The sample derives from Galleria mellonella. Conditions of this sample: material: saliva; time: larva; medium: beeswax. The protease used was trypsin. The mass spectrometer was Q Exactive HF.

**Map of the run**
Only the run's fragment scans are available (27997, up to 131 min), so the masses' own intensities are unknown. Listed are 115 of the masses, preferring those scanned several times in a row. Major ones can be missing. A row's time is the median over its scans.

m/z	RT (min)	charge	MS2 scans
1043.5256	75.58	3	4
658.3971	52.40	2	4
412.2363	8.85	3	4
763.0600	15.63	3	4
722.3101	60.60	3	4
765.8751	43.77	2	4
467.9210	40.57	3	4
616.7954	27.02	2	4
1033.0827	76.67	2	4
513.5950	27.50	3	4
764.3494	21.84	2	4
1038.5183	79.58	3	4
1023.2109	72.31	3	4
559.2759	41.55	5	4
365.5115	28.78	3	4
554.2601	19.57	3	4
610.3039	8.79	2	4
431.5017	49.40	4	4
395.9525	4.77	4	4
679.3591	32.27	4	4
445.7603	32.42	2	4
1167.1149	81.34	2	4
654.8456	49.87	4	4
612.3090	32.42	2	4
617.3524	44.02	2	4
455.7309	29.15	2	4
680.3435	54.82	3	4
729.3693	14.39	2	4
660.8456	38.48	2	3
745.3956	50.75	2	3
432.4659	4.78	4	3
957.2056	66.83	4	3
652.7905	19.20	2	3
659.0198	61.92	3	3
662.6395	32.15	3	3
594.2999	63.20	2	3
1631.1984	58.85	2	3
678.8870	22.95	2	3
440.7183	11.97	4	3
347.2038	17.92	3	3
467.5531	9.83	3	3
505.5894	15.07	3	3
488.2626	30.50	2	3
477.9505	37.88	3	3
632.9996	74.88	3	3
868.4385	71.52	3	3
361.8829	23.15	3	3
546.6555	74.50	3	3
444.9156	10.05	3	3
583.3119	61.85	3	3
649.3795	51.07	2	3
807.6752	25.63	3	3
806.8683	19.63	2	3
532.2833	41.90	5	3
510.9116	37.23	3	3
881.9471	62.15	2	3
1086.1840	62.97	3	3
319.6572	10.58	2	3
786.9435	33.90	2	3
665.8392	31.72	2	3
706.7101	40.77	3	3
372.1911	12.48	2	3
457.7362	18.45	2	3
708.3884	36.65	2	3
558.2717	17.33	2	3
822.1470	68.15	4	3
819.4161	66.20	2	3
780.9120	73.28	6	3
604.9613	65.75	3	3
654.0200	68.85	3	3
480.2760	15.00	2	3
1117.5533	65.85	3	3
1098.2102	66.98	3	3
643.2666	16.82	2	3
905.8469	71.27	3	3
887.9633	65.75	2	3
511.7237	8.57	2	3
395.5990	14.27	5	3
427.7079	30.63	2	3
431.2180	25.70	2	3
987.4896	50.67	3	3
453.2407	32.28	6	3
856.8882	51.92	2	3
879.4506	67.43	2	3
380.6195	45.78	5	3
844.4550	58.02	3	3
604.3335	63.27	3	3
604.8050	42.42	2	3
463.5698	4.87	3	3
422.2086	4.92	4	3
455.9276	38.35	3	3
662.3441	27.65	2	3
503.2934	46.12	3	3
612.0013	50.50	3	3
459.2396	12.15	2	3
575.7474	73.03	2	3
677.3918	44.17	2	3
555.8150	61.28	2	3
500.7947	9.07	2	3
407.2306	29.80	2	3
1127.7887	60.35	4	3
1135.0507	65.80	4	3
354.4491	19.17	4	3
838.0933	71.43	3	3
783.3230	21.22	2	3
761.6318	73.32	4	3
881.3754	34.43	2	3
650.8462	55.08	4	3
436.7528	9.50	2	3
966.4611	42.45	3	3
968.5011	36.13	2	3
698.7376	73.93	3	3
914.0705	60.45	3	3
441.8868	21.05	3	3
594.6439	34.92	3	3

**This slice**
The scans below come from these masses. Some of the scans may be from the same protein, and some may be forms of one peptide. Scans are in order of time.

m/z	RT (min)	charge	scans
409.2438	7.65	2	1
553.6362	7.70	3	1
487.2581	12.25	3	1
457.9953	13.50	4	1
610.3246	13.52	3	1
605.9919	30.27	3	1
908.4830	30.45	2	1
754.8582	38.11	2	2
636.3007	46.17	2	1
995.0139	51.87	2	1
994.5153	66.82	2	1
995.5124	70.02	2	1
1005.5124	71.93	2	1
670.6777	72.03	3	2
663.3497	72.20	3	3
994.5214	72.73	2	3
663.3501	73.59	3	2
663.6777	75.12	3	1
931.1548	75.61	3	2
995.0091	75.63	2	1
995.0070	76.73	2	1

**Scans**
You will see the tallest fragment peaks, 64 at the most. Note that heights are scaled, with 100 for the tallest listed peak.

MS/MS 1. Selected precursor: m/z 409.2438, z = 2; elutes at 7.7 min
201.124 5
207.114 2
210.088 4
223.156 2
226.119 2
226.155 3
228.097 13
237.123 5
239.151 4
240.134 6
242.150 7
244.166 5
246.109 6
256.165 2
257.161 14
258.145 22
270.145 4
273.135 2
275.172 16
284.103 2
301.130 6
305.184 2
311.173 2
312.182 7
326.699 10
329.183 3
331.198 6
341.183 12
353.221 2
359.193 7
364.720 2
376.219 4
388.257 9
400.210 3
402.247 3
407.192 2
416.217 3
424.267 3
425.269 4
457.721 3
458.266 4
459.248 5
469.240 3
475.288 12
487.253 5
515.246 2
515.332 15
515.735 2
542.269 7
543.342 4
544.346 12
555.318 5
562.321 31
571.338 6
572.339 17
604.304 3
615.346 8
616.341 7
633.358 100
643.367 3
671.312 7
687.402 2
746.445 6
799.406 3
Peptide: ALASSLQK (prob. 99%)
Source protein: Apolipophorin-3 (P80703)
Assignments:
- y_2, 275.172
- y_3, 388.257
- y_4, 475.288
- y_5, 562.321
- y_6, 633.358
- y_7, 746.445
- b_3, 256.165
- y_2-H2O, 257.161
- y_2-NH3, 258.145
- y_4-NH3, 458.266
- y_6-H2O, 615.346
- y_7-H2O++, 364.720
- int. SL, 201.124
- int. ASS-H2O, 228.097
- int. LQ, 242.150
- int. ASS, 246.109
- int. SLQ-H2O, 311.173
- int. SLQ, 329.183
- int. LASS, 359.193
- int. SSLQ, 416.217

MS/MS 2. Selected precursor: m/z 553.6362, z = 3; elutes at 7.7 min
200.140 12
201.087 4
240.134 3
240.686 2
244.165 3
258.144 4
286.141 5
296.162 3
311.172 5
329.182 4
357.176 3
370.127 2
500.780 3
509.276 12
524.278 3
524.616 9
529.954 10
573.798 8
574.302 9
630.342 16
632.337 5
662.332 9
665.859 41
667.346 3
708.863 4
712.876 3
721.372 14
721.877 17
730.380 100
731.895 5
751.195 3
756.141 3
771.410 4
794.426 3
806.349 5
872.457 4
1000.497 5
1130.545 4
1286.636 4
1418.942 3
Peptide: AKEALEQTRTNLER (prob. 99%)
Source protein: Apolipophorin-3 (P80703)
Assignments:
- y_5, 632.337
- y_8++, 509.276
- y_9++, 573.798
- y_10++, 630.342
- y_11++, 665.859
- y_12++, 730.380
- y_13++, 794.426
- y_13+++, 529.954
- b_2, 200.140
- b_3, 329.182
- y_6-NH3, 771.410
- y_7-NH3, 872.457
- y_12-H2O++, 721.372
- b_3-H2O, 311.172
- int. EA, 201.087
- int. KE-H2O, 240.134
- int. KE, 258.144
- int. NLE, 357.176
- y_9++ iso1, 574.302
- y_12-H2O++ iso1, 721.877

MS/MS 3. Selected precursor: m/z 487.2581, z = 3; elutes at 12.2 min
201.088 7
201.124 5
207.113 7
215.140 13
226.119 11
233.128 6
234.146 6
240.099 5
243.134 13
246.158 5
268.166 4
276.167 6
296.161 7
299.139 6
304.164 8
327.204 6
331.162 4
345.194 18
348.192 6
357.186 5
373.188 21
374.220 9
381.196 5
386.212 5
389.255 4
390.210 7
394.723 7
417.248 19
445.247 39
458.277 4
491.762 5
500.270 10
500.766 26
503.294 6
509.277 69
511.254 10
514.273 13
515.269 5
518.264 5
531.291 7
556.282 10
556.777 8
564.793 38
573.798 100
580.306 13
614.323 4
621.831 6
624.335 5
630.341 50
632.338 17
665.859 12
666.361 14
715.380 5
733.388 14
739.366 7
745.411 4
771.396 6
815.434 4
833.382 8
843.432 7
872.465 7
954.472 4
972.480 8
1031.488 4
Against scan 2, the neutral mass is about 199.13 Da lighter. Shared peaks include that scan's y_5, y_8++, y_9++, y_10++ and y_11++.
Peptide: EALEQTRTNLER (prob. 99%)
Source protein: Apolipophorin-3 (P80703)
Assignments:
- y_2, 304.164
- y_3, 417.248
- y_4, 531.291
- y_5, 632.338
- y_6++, 394.723
- y_7++, 445.247
- y_8++, 509.277
- y_9++, 573.798
- y_10++, 630.341
- y_11++, 665.859
- b_2, 201.088
- y_5-H2O, 614.323
- y_6-NH3++, 386.212
- y_7-NH3, 872.465
- y_8-H2O++, 500.270
- y_8-NH3++, 500.766
- y_9-H2O++, 564.793
- y_10-NH3++, 621.831
- b_3-H2O, 296.161
- int. LE-CO, 215.140
- int. LE, 243.134
- y_11++ iso1, 666.361
Likely also present: AYKQEVDLYNSK (3+), giving y_2 234.146, y_3 348.192, y_4 511.254, y_5 624.335, y_6 739.366

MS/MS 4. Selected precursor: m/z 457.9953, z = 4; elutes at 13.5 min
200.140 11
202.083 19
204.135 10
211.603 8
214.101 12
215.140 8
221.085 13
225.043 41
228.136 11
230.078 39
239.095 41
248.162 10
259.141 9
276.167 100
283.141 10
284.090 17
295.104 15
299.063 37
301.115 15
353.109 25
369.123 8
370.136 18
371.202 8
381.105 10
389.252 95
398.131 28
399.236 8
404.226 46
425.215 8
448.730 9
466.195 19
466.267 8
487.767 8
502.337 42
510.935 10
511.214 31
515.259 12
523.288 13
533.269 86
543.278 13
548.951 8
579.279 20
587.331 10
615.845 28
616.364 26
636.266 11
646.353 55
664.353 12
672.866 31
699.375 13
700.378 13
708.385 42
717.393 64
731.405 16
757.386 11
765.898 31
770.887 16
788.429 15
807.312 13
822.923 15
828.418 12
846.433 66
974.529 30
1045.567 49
Peptide: ALNDANGKAKEALEQTR (prob. 99%)
Source protein: Apolipophorin-3 (P80703)
Assignments:
- y_2, 276.167
- y_3, 404.226
- y_4, 533.269
- y_5, 646.353
- y_6, 717.393
- y_7, 846.433
- y_8, 974.529
- y_8++, 487.767
- y_9, 1045.567
- y_9++, 523.288
- y_10++, 587.331
- y_11++, 615.845
- y_12++, 672.866
- y_13++, 708.385
- y_14++, 765.898
- y_14+++, 510.935
- y_15++, 822.923
- y_15+++, 548.951
- y_2-NH3, 259.141
- y_4-H2O, 515.259
- y_6-H2O, 699.375
- y_7-H2O, 828.418
- y_12-NH3++, 664.353
- y_14-NH3++, 757.386
- int. KA, 200.140
- int. ND-CO, 202.083
- int. LN, 228.136
- int. ND, 230.078
- int. NDA, 301.115
- int. ANGK, 371.202

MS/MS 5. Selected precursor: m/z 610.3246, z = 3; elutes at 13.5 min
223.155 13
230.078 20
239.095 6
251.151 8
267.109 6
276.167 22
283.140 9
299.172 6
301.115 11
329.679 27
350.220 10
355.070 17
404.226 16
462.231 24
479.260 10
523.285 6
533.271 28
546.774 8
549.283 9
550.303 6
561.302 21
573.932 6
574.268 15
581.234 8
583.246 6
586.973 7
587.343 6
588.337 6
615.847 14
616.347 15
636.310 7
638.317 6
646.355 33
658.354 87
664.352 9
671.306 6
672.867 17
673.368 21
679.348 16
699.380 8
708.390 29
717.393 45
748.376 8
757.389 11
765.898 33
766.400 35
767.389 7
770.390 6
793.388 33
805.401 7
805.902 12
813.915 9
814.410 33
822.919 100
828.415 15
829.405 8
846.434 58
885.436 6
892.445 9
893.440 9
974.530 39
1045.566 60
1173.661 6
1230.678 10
Same neutral mass as scan 4, in a different charge state and at about the same time. Shared peaks include that scan's y_8, y_9, y_9++, y_11++, y_12++, y_13++, y_14++ and y_15++.
Peptide: ALNDANGKAKEALEQTR (prob. 99%)
Source protein: Apolipophorin-3 (P80703)
Assignments:
- y_2, 276.167
- y_3, 404.226
- y_4, 533.271
- y_5, 646.355
- y_6, 717.393
- y_7, 846.434
- y_8, 974.530
- y_9, 1045.566
- y_9++, 523.285
- y_10, 1173.661
- y_11, 1230.678
- y_11++, 615.847
- y_12++, 672.867
- y_13++, 708.390
- y_14++, 765.898
- y_15++, 822.919
- b_3, 299.172
- y_6-H2O, 699.380
- y_7-H2O, 828.415
- y_7-NH3, 829.405
- y_8-NH3++, 479.260
- y_12-NH3++, 664.352
- y_14-NH3++, 757.389
- y_15-H2O++, 813.915
- y_15-NH3++, 814.410
- int. ND, 230.078
- int. NDA, 301.115
- y_11++ iso1, 616.347
- y_12++ iso1, 673.368
- y_14++ iso1, 766.400

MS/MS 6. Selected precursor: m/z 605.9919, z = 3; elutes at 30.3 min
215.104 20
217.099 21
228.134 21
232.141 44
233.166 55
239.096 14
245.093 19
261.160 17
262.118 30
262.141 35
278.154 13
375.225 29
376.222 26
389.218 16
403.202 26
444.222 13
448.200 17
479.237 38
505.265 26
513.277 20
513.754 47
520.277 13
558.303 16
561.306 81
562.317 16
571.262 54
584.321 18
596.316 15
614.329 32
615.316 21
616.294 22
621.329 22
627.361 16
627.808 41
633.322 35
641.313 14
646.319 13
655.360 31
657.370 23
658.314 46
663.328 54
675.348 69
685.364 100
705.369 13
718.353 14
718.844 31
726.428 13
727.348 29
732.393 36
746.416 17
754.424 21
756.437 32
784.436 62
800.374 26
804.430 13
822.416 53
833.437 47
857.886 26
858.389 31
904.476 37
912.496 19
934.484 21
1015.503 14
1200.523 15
Peptide: DRLQTAVQATVQETQK (prob. 99%)
Source protein: Apolipophorin-3 (P80703)
Assignments:
- y_3, 376.222
- y_4, 505.265
- y_5, 633.322
- y_6, 732.393
- y_7, 833.437
- y_8, 904.476
- b_4, 513.277
- b_5, 614.329
- b_6, 685.364
- b_7, 784.436
- b_8, 912.496
- y_5-H2O, 615.316
- y_5-NH3, 616.294
- y_9-NH3, 1015.503
- b_5-H2O, 596.316
- a_6, 657.370
- a_7, 756.437

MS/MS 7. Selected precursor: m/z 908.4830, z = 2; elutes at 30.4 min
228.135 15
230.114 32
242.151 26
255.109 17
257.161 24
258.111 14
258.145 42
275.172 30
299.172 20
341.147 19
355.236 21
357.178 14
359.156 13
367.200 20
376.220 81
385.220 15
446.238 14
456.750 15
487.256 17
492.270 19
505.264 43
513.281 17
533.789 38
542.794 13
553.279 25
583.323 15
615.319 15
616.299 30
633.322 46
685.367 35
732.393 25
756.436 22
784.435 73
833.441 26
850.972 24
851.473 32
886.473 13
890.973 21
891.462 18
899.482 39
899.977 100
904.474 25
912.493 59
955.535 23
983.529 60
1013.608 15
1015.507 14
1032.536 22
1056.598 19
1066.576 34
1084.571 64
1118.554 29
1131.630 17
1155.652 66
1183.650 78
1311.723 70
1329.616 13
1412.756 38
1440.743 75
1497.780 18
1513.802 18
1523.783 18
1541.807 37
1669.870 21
Same neutral mass as scan 6, at another charge and at about the same time. Recurring here: scan 6's b_7, b_8, y_3, y_4, y_5, y_6, y_7 and y_8.
Peptide: DRLQTAVQATVQETQK (prob. 99%)
Source protein: Apolipophorin-3 (P80703)
Assignments:
- y_2, 275.172
- y_3, 376.220
- y_4, 505.264
- y_5, 633.322
- y_6, 732.393
- y_7, 833.441
- y_8, 904.474
- y_9, 1032.536
- y_15++, 850.972
- b_3, 385.220
- b_4, 513.281
- b_6, 685.367
- b_7, 784.435
- b_8, 912.493
- b_8++, 456.750
- b_9, 983.529
- b_9++, 492.270
- b_10, 1084.571
- b_10++, 542.794
- b_11, 1183.650
- b_13, 1440.743
- b_14, 1541.807
- b_15, 1669.870
- y_2-H2O, 257.161
- y_2-NH3, 258.145
- y_4-H2O, 487.256
- y_5-H2O, 615.319
- y_5-NH3, 616.299
- y_8-H2O, 886.473
- y_9-NH3, 1015.507
- b_2-NH3, 255.109
- b_10-H2O, 1066.576
- b_10-H2O++, 533.789
- b_11-H2O++, 583.323
- b_14-H2O, 1523.783
- a_7, 756.436
- a_9, 955.535
- a_11, 1155.652
- a_13, 1412.756
- a_14, 1513.802
- p-H2O++, 899.482
- p-NH3++, 899.977
- int. VQ, 228.135
- int. QT, 230.114
- int. LQ, 242.151
- int. QE, 258.111
- int. AVQ, 299.172
- int. QET-H2O, 341.147
- int. VQE, 357.178
- int. QET, 359.156
- y_15++ iso1, 851.473

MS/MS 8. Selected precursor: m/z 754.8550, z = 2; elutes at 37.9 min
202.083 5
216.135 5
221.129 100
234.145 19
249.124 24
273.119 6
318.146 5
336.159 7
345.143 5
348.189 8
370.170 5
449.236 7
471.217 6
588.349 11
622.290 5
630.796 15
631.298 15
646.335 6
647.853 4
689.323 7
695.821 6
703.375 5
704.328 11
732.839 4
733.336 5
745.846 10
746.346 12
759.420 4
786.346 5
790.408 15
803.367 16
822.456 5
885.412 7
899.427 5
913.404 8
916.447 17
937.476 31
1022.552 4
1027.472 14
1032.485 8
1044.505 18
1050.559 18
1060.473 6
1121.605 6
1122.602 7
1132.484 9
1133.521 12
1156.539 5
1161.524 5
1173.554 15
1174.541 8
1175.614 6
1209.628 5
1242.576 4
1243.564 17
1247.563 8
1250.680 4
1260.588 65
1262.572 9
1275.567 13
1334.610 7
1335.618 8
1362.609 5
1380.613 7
Peptide: unassigned

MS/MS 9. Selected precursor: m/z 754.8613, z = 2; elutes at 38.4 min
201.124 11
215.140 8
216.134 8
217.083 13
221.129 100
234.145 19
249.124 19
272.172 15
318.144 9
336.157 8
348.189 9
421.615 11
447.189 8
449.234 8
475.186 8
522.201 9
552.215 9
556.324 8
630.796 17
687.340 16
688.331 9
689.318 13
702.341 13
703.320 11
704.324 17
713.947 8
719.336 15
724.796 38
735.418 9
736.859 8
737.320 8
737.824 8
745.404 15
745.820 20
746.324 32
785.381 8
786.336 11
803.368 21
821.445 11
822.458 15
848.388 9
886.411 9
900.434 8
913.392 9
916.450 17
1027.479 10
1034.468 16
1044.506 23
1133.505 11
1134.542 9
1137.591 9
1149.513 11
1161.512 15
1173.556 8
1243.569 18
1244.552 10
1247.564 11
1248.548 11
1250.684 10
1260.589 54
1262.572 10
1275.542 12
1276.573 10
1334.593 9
Peptide: no peptide assigned

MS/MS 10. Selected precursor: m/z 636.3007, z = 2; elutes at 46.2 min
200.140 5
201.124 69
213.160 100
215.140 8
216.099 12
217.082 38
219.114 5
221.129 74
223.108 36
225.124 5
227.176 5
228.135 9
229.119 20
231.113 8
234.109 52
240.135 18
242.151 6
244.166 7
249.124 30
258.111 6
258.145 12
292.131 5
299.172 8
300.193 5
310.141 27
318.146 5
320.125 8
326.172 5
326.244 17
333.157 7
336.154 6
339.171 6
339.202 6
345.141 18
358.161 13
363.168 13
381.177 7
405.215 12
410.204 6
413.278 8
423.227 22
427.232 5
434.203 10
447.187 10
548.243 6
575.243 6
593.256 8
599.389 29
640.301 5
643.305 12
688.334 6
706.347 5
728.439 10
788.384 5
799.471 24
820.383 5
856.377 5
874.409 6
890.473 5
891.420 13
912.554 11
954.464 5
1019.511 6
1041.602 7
Peptide: TFSEQLNAFTN (prob. 99%)
Source protein: Apolipophorin-3 (P80703)
Assignments:
- y_2, 234.109
- y_3, 381.177
- b_2, 249.124
- b_3, 336.154
- b_5, 593.256
- b_6, 706.347
- b_7, 820.383
- b_8, 891.420
- y_2-H2O, 216.099
- y_2-NH3, 217.082
- y_3-H2O, 363.168
- y_4-H2O, 434.203
- y_5-H2O, 548.243
- b_2-H2O, 231.113
- b_3-H2O, 318.146
- b_4-H2O, 447.187
- b_5-H2O, 575.243
- b_6-H2O, 688.334
- a_2, 221.129
- int. LNA, 299.172
- int. NAF, 333.157
- int. SEQ, 345.141
- int. QLNA, 427.232

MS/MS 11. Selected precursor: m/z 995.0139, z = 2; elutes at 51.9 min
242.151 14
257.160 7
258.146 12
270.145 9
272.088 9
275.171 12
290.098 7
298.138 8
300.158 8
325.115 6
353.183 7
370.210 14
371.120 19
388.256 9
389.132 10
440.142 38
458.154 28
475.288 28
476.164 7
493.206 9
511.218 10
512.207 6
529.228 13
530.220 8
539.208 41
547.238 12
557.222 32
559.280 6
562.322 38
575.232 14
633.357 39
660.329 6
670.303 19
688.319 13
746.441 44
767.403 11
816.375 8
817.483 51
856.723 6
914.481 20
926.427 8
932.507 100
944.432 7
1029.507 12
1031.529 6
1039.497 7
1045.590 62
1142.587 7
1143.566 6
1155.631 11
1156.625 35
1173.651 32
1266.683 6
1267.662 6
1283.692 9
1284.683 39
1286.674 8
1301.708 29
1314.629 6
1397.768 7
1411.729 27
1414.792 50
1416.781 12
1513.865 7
Against scan 1, the neutral mass is about 1171.54 Da heavier. Recurring here: scan 1's y_2, y_3, y_4, y_5, y_6 and y_7.
Peptide: EGSDSVLQQLN[Deamidated]ALASSLQK (prob. 99%)
Source protein: Apolipophorin-3 (P80703)
Assignments:
- y_2, 275.171
- y_3, 388.256
- y_4, 475.288
- y_5, 562.322
- y_6, 633.357
- y_7, 746.441
- y_8, 817.483
- y_9, 932.507
- y_10, 1045.590
- y_11, 1173.651
- y_12, 1301.708
- y_13, 1414.792
- y_14, 1513.865
- b_4, 389.132
- b_5, 476.164
- b_6, 575.232
- b_7, 688.319
- b_8, 816.375
- b_9, 944.432
- y_2-H2O, 257.160
- y_2-NH3, 258.146
- y_11-H2O, 1155.631
- y_11-NH3, 1156.625
- y_12-H2O, 1283.692
- y_12-NH3, 1284.683
- y_13-NH3, 1397.768
- b_4-H2O, 371.120
- b_5-H2O, 458.154
- b_6-H2O, 557.222
- b_7-H2O, 670.303
- b_9-H2O, 926.427
- b_10-H2O, 1039.497
- a_6, 547.238
- int. LQ, 242.151
- int. SDS-H2O, 272.088
- int. SDS, 290.098
- int. LN[Deamidated]A, 300.158
- int. LQQ, 370.210

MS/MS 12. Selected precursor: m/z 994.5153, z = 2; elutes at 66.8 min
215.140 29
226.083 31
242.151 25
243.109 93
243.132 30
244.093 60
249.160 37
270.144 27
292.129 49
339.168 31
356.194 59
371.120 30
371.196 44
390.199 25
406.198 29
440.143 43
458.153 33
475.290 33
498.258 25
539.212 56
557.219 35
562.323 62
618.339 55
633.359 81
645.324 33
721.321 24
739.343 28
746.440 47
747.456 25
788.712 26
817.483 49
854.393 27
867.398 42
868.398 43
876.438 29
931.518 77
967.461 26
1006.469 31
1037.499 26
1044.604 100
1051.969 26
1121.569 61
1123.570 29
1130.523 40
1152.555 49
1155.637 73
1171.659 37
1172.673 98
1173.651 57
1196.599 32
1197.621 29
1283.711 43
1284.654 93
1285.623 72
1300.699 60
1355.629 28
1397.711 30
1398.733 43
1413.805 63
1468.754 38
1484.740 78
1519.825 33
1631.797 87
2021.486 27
Relative to scan 11, the neutral mass is about 1.00 Da lighter. The peaks in common include scan 11's y_4, y_5, y_6, y_7 and y_8. Moved by the same mass: that scan's y_9 to 931.518, y_10 to 1044.604, y_11 to 1172.673, y_12 to 1300.699, y_13 to 1413.805.
Peptide: EGSDSVLQQLNALASSLQK (prob. 90%)
Source protein: Apolipophorin-3 (P80703)
Assignments:
- y_4, 475.290
- y_5, 562.323
- y_6, 633.359
- y_7, 746.440
- y_8, 817.483
- y_9, 931.518
- y_10, 1044.604
- y_11, 1172.673
- y_12, 1300.699
- y_13, 1413.805
- y_11-NH3, 1155.637
- y_12-NH3, 1283.711
- b_4-H2O, 371.120
- b_5-H2O, 458.153
- b_6-H2O, 557.219
- int. QLN, 356.194

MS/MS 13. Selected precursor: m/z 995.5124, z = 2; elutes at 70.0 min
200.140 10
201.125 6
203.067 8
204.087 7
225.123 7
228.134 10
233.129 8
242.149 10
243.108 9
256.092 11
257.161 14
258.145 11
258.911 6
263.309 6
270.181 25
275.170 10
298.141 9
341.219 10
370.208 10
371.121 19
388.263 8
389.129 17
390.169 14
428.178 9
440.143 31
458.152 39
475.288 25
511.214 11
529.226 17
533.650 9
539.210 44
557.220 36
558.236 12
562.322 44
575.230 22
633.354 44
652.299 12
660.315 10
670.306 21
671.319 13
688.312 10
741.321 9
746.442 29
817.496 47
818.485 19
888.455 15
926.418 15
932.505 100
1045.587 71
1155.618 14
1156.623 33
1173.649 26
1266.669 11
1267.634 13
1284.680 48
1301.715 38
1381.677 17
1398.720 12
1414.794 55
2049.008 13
Peptide: EGSDSVLQQLN[Deamidated]ALASSLQK via the M+1 peak (prob. 90%)
Source protein: Apolipophorin-3 (P80703)
Assignments:
- y_2, 275.170
- y_3, 388.263
- y_4, 475.288
- y_5, 562.322
- y_6, 633.354
- y_7, 746.442
- y_9, 932.505
- y_10, 1045.587
- y_11, 1173.649
- y_12, 1301.715
- y_13, 1414.794
- b_4, 389.129
- b_6, 575.230
- b_7, 688.312
- y_2-H2O, 257.161
- y_2-NH3, 258.145
- y_11-H2O, 1155.618
- y_11-NH3, 1156.623
- y_12-NH3, 1284.680
- b_3-H2O, 256.092
- b_4-H2O, 371.121
- b_5-H2O, 458.152
- b_6-H2O, 557.220
- b_7-H2O, 670.306
- b_9-H2O, 926.418
- a_7, 660.315
- int. SL, 201.125
- int. SD, 203.067
- int. LQ, 242.149
- int. VLQ, 341.219
- int. LQQ, 370.208

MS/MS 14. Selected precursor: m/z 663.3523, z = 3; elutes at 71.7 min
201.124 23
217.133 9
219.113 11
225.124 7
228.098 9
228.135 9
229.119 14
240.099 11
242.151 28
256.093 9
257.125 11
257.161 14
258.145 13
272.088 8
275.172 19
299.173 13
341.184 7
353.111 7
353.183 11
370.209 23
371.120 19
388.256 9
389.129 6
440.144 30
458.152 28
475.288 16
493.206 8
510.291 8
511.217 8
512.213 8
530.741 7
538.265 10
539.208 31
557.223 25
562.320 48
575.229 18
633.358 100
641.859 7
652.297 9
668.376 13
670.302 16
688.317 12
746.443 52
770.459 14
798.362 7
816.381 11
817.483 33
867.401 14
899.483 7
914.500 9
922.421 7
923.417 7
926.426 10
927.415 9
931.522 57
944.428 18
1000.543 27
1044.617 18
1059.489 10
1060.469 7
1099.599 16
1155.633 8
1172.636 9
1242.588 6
Same neutral mass as scan 12, at another charge, but 5 min later. The peaks in common include scan 12's y_4, y_5, y_6, y_7, y_8, y_9 and y_10.
Peptide: EGSDSVLQQLNALASSLQK (prob. 99%)
Source protein: Apolipophorin-3 (P80703)
Assignments:
- y_2, 275.172
- y_3, 388.256
- y_4, 475.288
- y_5, 562.320
- y_6, 633.358
- y_7, 746.443
- y_8, 817.483
- y_9, 931.522
- y_10, 1044.617
- b_4, 389.129
- b_6, 575.229
- b_7, 688.317
- b_8, 816.381
- b_9, 944.428
- b_12, 1242.588
- y_2-H2O, 257.161
- y_2-NH3, 258.145
- y_9-NH3, 914.500
- y_11-NH3, 1155.633
- y_12-H2O++, 641.859
- b_3-H2O, 256.093
- b_4-H2O, 371.120
- b_5-H2O, 458.152
- b_6-H2O, 557.223
- b_7-H2O, 670.302
- b_8-H2O, 798.362
- b_9-H2O, 926.426
- b_9-NH3, 927.415
- int. SL, 201.124
- int. LN, 228.135
- int. LQ, 242.151
- int. QQ, 257.125
- int. LNA, 299.173
- int. LQQ, 370.209

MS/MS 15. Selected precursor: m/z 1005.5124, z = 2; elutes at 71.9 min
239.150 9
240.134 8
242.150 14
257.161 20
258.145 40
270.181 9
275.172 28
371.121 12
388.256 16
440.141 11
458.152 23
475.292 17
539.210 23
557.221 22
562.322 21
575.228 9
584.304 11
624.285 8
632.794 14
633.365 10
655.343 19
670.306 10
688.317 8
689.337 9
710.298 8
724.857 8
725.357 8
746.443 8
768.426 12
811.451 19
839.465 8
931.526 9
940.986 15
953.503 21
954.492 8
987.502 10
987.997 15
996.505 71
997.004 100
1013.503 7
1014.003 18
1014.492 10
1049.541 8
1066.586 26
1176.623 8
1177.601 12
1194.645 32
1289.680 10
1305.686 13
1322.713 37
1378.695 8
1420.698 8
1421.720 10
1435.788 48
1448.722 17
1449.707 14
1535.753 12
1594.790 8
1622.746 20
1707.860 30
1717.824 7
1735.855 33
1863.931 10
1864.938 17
Peptide: not identified

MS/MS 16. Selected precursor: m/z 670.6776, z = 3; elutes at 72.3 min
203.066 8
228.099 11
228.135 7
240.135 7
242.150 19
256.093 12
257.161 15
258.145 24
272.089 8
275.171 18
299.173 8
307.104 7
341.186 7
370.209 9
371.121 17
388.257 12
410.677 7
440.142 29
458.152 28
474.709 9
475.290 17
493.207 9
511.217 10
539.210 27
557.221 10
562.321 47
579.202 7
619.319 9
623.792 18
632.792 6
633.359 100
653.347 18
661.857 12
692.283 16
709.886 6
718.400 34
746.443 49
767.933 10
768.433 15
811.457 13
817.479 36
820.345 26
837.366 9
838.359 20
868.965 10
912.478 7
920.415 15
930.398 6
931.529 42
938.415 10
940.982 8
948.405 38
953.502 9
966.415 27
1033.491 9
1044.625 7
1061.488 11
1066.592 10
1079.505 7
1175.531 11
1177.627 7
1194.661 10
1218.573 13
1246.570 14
Peptide: no reliable match

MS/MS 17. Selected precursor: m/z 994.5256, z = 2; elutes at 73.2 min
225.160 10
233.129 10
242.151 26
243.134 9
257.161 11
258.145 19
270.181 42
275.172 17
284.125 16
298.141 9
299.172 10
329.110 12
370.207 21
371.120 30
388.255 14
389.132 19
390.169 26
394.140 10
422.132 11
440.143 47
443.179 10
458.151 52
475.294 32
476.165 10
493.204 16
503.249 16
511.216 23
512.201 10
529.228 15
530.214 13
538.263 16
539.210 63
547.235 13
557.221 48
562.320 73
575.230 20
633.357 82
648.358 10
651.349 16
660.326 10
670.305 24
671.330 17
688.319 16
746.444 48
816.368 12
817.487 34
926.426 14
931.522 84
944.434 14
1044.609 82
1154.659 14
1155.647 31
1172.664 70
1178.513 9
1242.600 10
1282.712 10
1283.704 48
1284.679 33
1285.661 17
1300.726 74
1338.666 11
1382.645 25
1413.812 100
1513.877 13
The same neutral mass as scan 14, in a different charge state, but 2 min later. Recurring here: scan 14's y_3, y_4, y_5, y_6, y_7, y_8, y_9 and y_10.
Peptide: EGSDSVLQQLNALASSLQK (prob. 99%)
Source protein: Apolipophorin-3 (P80703)
Assignments:
- y_2, 275.172
- y_3, 388.255
- y_4, 475.294
- y_5, 562.320
- y_6, 633.357
- y_7, 746.444
- y_8, 817.487
- y_9, 931.522
- y_10, 1044.609
- y_11, 1172.664
- y_12, 1300.726
- y_13, 1413.812
- b_4, 389.132
- b_5, 476.165
- b_6, 575.230
- b_7, 688.319
- b_8, 816.368
- b_9, 944.434
- b_12, 1242.600
- y_2-H2O, 257.161
- y_2-NH3, 258.145
- y_11-H2O, 1154.659
- y_11-NH3, 1155.647
- y_12-H2O, 1282.712
- y_12-NH3, 1283.704
- b_4-H2O, 371.120
- b_5-H2O, 458.151
- b_6-H2O, 557.221
- b_7-H2O, 670.305
- b_9-H2O, 926.426
- b_13-NH3, 1338.666
- a_6, 547.235
- a_7, 660.326
- int. LQ, 242.151
- int. LNA, 299.172
- int. LQQ, 370.207

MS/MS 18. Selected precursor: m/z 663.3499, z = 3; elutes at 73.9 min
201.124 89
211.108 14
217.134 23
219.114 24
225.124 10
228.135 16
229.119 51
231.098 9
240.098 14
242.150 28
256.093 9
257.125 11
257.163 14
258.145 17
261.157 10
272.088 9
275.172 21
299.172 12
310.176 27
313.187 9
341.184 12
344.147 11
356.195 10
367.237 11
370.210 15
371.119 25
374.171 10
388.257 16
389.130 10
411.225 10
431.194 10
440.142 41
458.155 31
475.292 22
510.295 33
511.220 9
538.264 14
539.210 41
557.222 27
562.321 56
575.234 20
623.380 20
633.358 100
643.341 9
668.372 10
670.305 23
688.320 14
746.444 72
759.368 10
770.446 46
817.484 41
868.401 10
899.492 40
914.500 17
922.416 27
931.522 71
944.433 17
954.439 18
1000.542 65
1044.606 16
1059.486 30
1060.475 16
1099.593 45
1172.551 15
The same precursor as scan 14, but 2 min later. Recurring here: scan 14's y_3, y_4, y_5, y_6, y_7, y_8, y_9 and y_10.
Peptide: EGSDSVLQQLNALASSLQK (prob. 99%)
Source protein: Apolipophorin-3 (P80703)
Assignments:
- y_2, 275.172
- y_3, 388.257
- y_4, 475.292
- y_5, 562.321
- y_6, 633.358
- y_7, 746.444
- y_8, 817.484
- y_9, 931.522
- y_10, 1044.606
- b_4, 389.130
- b_6, 575.234
- b_7, 688.320
- b_9, 944.433
- y_2-H2O, 257.163
- y_2-NH3, 258.145
- y_9-NH3, 914.500
- b_3-H2O, 256.093
- b_4-H2O, 371.119
- b_5-H2O, 458.155
- b_6-H2O, 557.222
- b_7-H2O, 670.305
- int. LNA, 299.172
- int. QLN, 356.195
- int. LQQ, 370.210

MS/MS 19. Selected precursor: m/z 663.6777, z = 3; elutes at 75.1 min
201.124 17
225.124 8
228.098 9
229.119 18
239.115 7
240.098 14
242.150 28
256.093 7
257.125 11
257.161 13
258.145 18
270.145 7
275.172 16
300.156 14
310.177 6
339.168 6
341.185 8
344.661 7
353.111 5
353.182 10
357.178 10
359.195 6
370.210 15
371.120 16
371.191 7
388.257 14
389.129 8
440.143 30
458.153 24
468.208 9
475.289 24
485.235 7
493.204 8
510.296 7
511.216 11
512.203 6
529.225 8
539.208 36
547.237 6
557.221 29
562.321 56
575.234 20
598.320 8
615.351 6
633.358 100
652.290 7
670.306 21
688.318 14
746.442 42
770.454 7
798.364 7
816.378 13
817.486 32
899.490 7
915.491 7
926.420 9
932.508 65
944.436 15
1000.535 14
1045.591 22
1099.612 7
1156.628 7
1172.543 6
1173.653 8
The same neutral mass as scan 11, at another charge, but 23 min later. Shared peaks include scan 11's y_4, y_5, y_6, y_7, y_8, y_9, y_10 and y_11.
Peptide: EGSDSVLQQLN[Deamidated]ALASSLQK (prob. 99%)
Source protein: Apolipophorin-3 (P80703)
Assignments:
- y_2, 275.172
- y_3, 388.257
- y_4, 475.289
- y_5, 562.321
- y_6, 633.358
- y_7, 746.442
- y_8, 817.486
- y_9, 932.508
- y_10, 1045.591
- y_11, 1173.653
- b_4, 389.129
- b_6, 575.234
- b_7, 688.318
- b_8, 816.378
- b_9, 944.436
- b_11, 1172.543
- y_2-H2O, 257.161
- y_2-NH3, 258.145
- y_6-H2O, 615.351
- y_11-NH3, 1156.628
- b_3-H2O, 256.093
- b_4-H2O, 371.120
- b_5-H2O, 458.153
- b_6-H2O, 557.221
- b_7-H2O, 670.306
- b_8-H2O, 798.364
- b_9-H2O, 926.420
- a_6, 547.237
- int. SL, 201.124
- int. LN[Deamidated], 229.119
- int. LQ, 242.150
- int. QQ, 257.125
- int. LN[Deamidated]A, 300.156
- int. QLN[Deamidated], 357.178
- int. LASS, 359.195
- int. LQQ, 370.210
- int. N[Deamidated]ALA, 371.191
- int. QQLN[Deamidated], 485.235

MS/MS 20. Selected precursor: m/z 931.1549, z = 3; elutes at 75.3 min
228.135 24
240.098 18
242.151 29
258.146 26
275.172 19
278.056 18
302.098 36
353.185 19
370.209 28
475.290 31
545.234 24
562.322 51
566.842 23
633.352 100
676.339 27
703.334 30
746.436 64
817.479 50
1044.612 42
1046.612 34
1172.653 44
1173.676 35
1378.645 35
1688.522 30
Relative to scan 17, this peptide measures about 803.41 Da heavier. The peaks in common include scan 17's y_2, y_4, y_5, y_6, y_7, y_8, y_10 and y_11. Shifted by that mass: scan 17's b_6 to 1378.645 (b_13 here).
Peptide: EFNTALKEGSDSVLQQLNALASSLQK (prob. 90%)
Source protein: Apolipophorin-3 (P80703)
Assignments:
- y_2, 275.172
- y_4, 475.290
- y_5, 562.322
- y_6, 633.352
- y_7, 746.436
- y_8, 817.479
- y_10, 1044.612
- y_11, 1172.653
- b_6, 676.339
- b_13, 1378.645
- y_2-NH3, 258.146
- b_5-H2O, 545.234
- int. LN, 228.135
- int. LQ, 242.151
- int. LQQ, 370.209

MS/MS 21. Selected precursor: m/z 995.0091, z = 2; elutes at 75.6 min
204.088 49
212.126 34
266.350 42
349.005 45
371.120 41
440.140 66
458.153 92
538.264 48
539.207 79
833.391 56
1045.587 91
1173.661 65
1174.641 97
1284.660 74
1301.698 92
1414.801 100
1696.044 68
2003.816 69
Peptide: EGSDSVLQQLN[Deamidated]ALASSLQK (prob. 40%); or EGSDSVLQQLNALASSLQ[Deamidated]K (prob. 10%)
Source protein: Apolipophorin-3 (P80703), if the peptide is right
Assignments (first sequence):
- y_10, 1045.587
- y_11, 1173.661
- y_12, 1301.698
- y_13, 1414.801
- y_12-NH3, 1284.660
- b_4-H2O, 371.120
- b_5-H2O, 458.153

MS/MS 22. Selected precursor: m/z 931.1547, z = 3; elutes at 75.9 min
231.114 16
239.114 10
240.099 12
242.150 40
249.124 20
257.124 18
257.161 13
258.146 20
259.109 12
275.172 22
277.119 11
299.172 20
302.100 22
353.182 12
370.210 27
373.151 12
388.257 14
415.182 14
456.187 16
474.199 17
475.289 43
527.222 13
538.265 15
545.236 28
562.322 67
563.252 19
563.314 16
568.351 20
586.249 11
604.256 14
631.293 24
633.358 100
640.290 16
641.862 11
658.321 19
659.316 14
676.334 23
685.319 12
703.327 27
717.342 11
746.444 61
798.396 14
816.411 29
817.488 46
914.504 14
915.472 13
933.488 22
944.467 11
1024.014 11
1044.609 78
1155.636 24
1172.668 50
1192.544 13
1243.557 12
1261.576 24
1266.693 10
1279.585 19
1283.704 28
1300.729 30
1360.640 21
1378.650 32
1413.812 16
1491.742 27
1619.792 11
The same precursor as scan 20. The peaks in common include that scan's y_2, y_4, y_5, y_6, y_7, y_8, y_10 and y_11.
Peptide: EFNTALKEGSDSVLQQLNALASSLQK (prob. 99%)
Source protein: Apolipophorin-3 (P80703)
Assignments:
- y_2, 275.172
- y_3, 388.257
- y_4, 475.289
- y_5, 562.322
- y_6, 633.358
- y_7, 746.444
- y_8, 817.488
- y_10, 1044.609
- y_11, 1172.668
- y_12, 1300.729
- y_13, 1413.812
- b_2, 277.119
- b_5, 563.252
- b_6, 676.334
- b_11, 1192.544
- b_12, 1279.585
- b_12++, 640.290
- b_13, 1378.650
- b_14, 1491.742
- b_15, 1619.792
- y_2-H2O, 257.161
- y_2-NH3, 258.146
- y_9-NH3, 914.504
- y_11-NH3, 1155.636
- y_12-NH3, 1283.704
- y_12-H2O++, 641.862
- b_2-H2O, 259.109
- b_3-H2O, 373.151
- b_4-H2O, 474.199
- b_5-H2O, 545.236
- b_6-H2O, 658.321
- b_12-H2O, 1261.576
- b_12-H2O++, 631.293
- b_13-H2O, 1360.640
- a_2, 249.124
- int. LQ, 242.150
- int. QQ, 257.124
- int. LNA, 299.172
- int. LQQ, 370.210

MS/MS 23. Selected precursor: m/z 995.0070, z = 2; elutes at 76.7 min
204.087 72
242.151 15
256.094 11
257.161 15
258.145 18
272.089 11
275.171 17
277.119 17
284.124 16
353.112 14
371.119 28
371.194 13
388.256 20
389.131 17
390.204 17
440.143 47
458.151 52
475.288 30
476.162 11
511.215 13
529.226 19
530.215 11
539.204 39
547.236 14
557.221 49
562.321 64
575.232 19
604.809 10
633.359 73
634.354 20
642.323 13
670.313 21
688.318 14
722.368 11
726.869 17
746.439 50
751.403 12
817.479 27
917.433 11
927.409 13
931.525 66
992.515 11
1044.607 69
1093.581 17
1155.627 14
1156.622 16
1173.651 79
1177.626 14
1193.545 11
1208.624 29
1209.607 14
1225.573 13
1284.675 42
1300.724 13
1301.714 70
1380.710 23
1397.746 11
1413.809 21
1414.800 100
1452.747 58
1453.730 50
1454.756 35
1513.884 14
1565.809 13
Same neutral mass as scan 19, in a different charge state, but 2 min later. A modification may sit on another residue here, which would move the fragments between the two sites. Recurring here: that scan's y_2, y_3, y_4, y_5, y_6, y_7, y_8 and y_11.
Peptide: EGSDSVLQQ[Deamidated]LNALASSLQK (prob. 90%)
Source protein: Apolipophorin-3 (P80703)
Assignments:
- y_2, 275.171
- y_3, 388.256
- y_4, 475.288
- y_5, 562.321
- y_6, 633.359
- y_7, 746.439
- y_8, 817.479
- y_9, 931.525
- y_10, 1044.607
- y_11, 1173.651
- y_12, 1301.714
- y_13, 1414.800
- b_4, 389.131
- b_5, 476.162
- b_6, 575.232
- b_7, 688.318
- y_2-H2O, 257.161
- y_2-NH3, 258.145
- y_11-NH3, 1156.622
- y_12-NH3, 1284.675
- b_3-H2O, 256.094
- b_4-H2O, 371.119
- b_5-H2O, 458.151
- b_6-H2O, 557.221
- b_7-H2O, 670.313
- b_9-H2O, 927.409
- b_12-H2O, 1225.573
- a_6, 547.236
- int. LQ, 242.151
- int. LQQ[Deamidated], 371.194

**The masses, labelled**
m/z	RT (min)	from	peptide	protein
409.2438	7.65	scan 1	ALASSLQK	Apolipophorin-3 (P80703)
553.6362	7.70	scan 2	AKEALEQTRTNLER	Apolipophorin-3 (P80703)
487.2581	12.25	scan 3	EALEQTRTNLER	Apolipophorin-3 (P80703)
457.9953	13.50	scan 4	ALNDANGKAKEALEQTR	Apolipophorin-3 (P80703)
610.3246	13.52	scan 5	ALNDANGKAKEALEQTR	Apolipophorin-3 (P80703)
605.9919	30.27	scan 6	DRLQTAVQATVQETQK	Apolipophorin-3 (P80703)
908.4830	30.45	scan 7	DRLQTAVQATVQETQK	Apolipophorin-3 (P80703)
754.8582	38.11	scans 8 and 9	unknown	-
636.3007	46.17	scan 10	TFSEQLNAFTN	Apolipophorin-3 (P80703)
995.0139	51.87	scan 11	EGSDSVLQQLN[Deamidated]ALASSLQK	Apolipophorin-3 (P80703)
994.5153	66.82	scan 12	EGSDSVLQQLNALASSLQK	Apolipophorin-3 (P80703)
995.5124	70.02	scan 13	EGSDSVLQQLN[Deamidated]ALASSLQK via the M+1 peak	Apolipophorin-3 (P80703)
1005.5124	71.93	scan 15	unknown	-
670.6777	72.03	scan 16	unknown	-
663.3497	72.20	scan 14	EGSDSVLQQLNALASSLQK	Apolipophorin-3 (P80703)
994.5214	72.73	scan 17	EGSDSVLQQLNALASSLQK	Apolipophorin-3 (P80703)
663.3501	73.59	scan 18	EGSDSVLQQLNALASSLQK	Apolipophorin-3 (P80703)
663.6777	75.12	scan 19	EGSDSVLQQLN[Deamidated]ALASSLQK	Apolipophorin-3 (P80703)
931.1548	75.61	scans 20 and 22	EFNTALKEGSDSVLQQLNALASSLQK	Apolipophorin-3 (P80703)
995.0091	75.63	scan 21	EGSDSVLQQLN[Deamidated]ALASSLQK (only a guess)	Apolipophorin-3 (P80703), if the peptide is right
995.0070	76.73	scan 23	EGSDSVLQQ[Deamidated]LNALASSLQK	Apolipophorin-3 (P80703)

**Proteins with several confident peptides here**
- Scans 1, 2, 3, 4, 5, 6, 7, 10, 11, 12, 13, 14, 17, 18, 19, 20, 22 and 23: 8 peptides of Apolipophorin-3 (P80703). These scans cover residues 42-52, 58-105 and 126-141 of its 186 residues. Scan 21 may belong here too.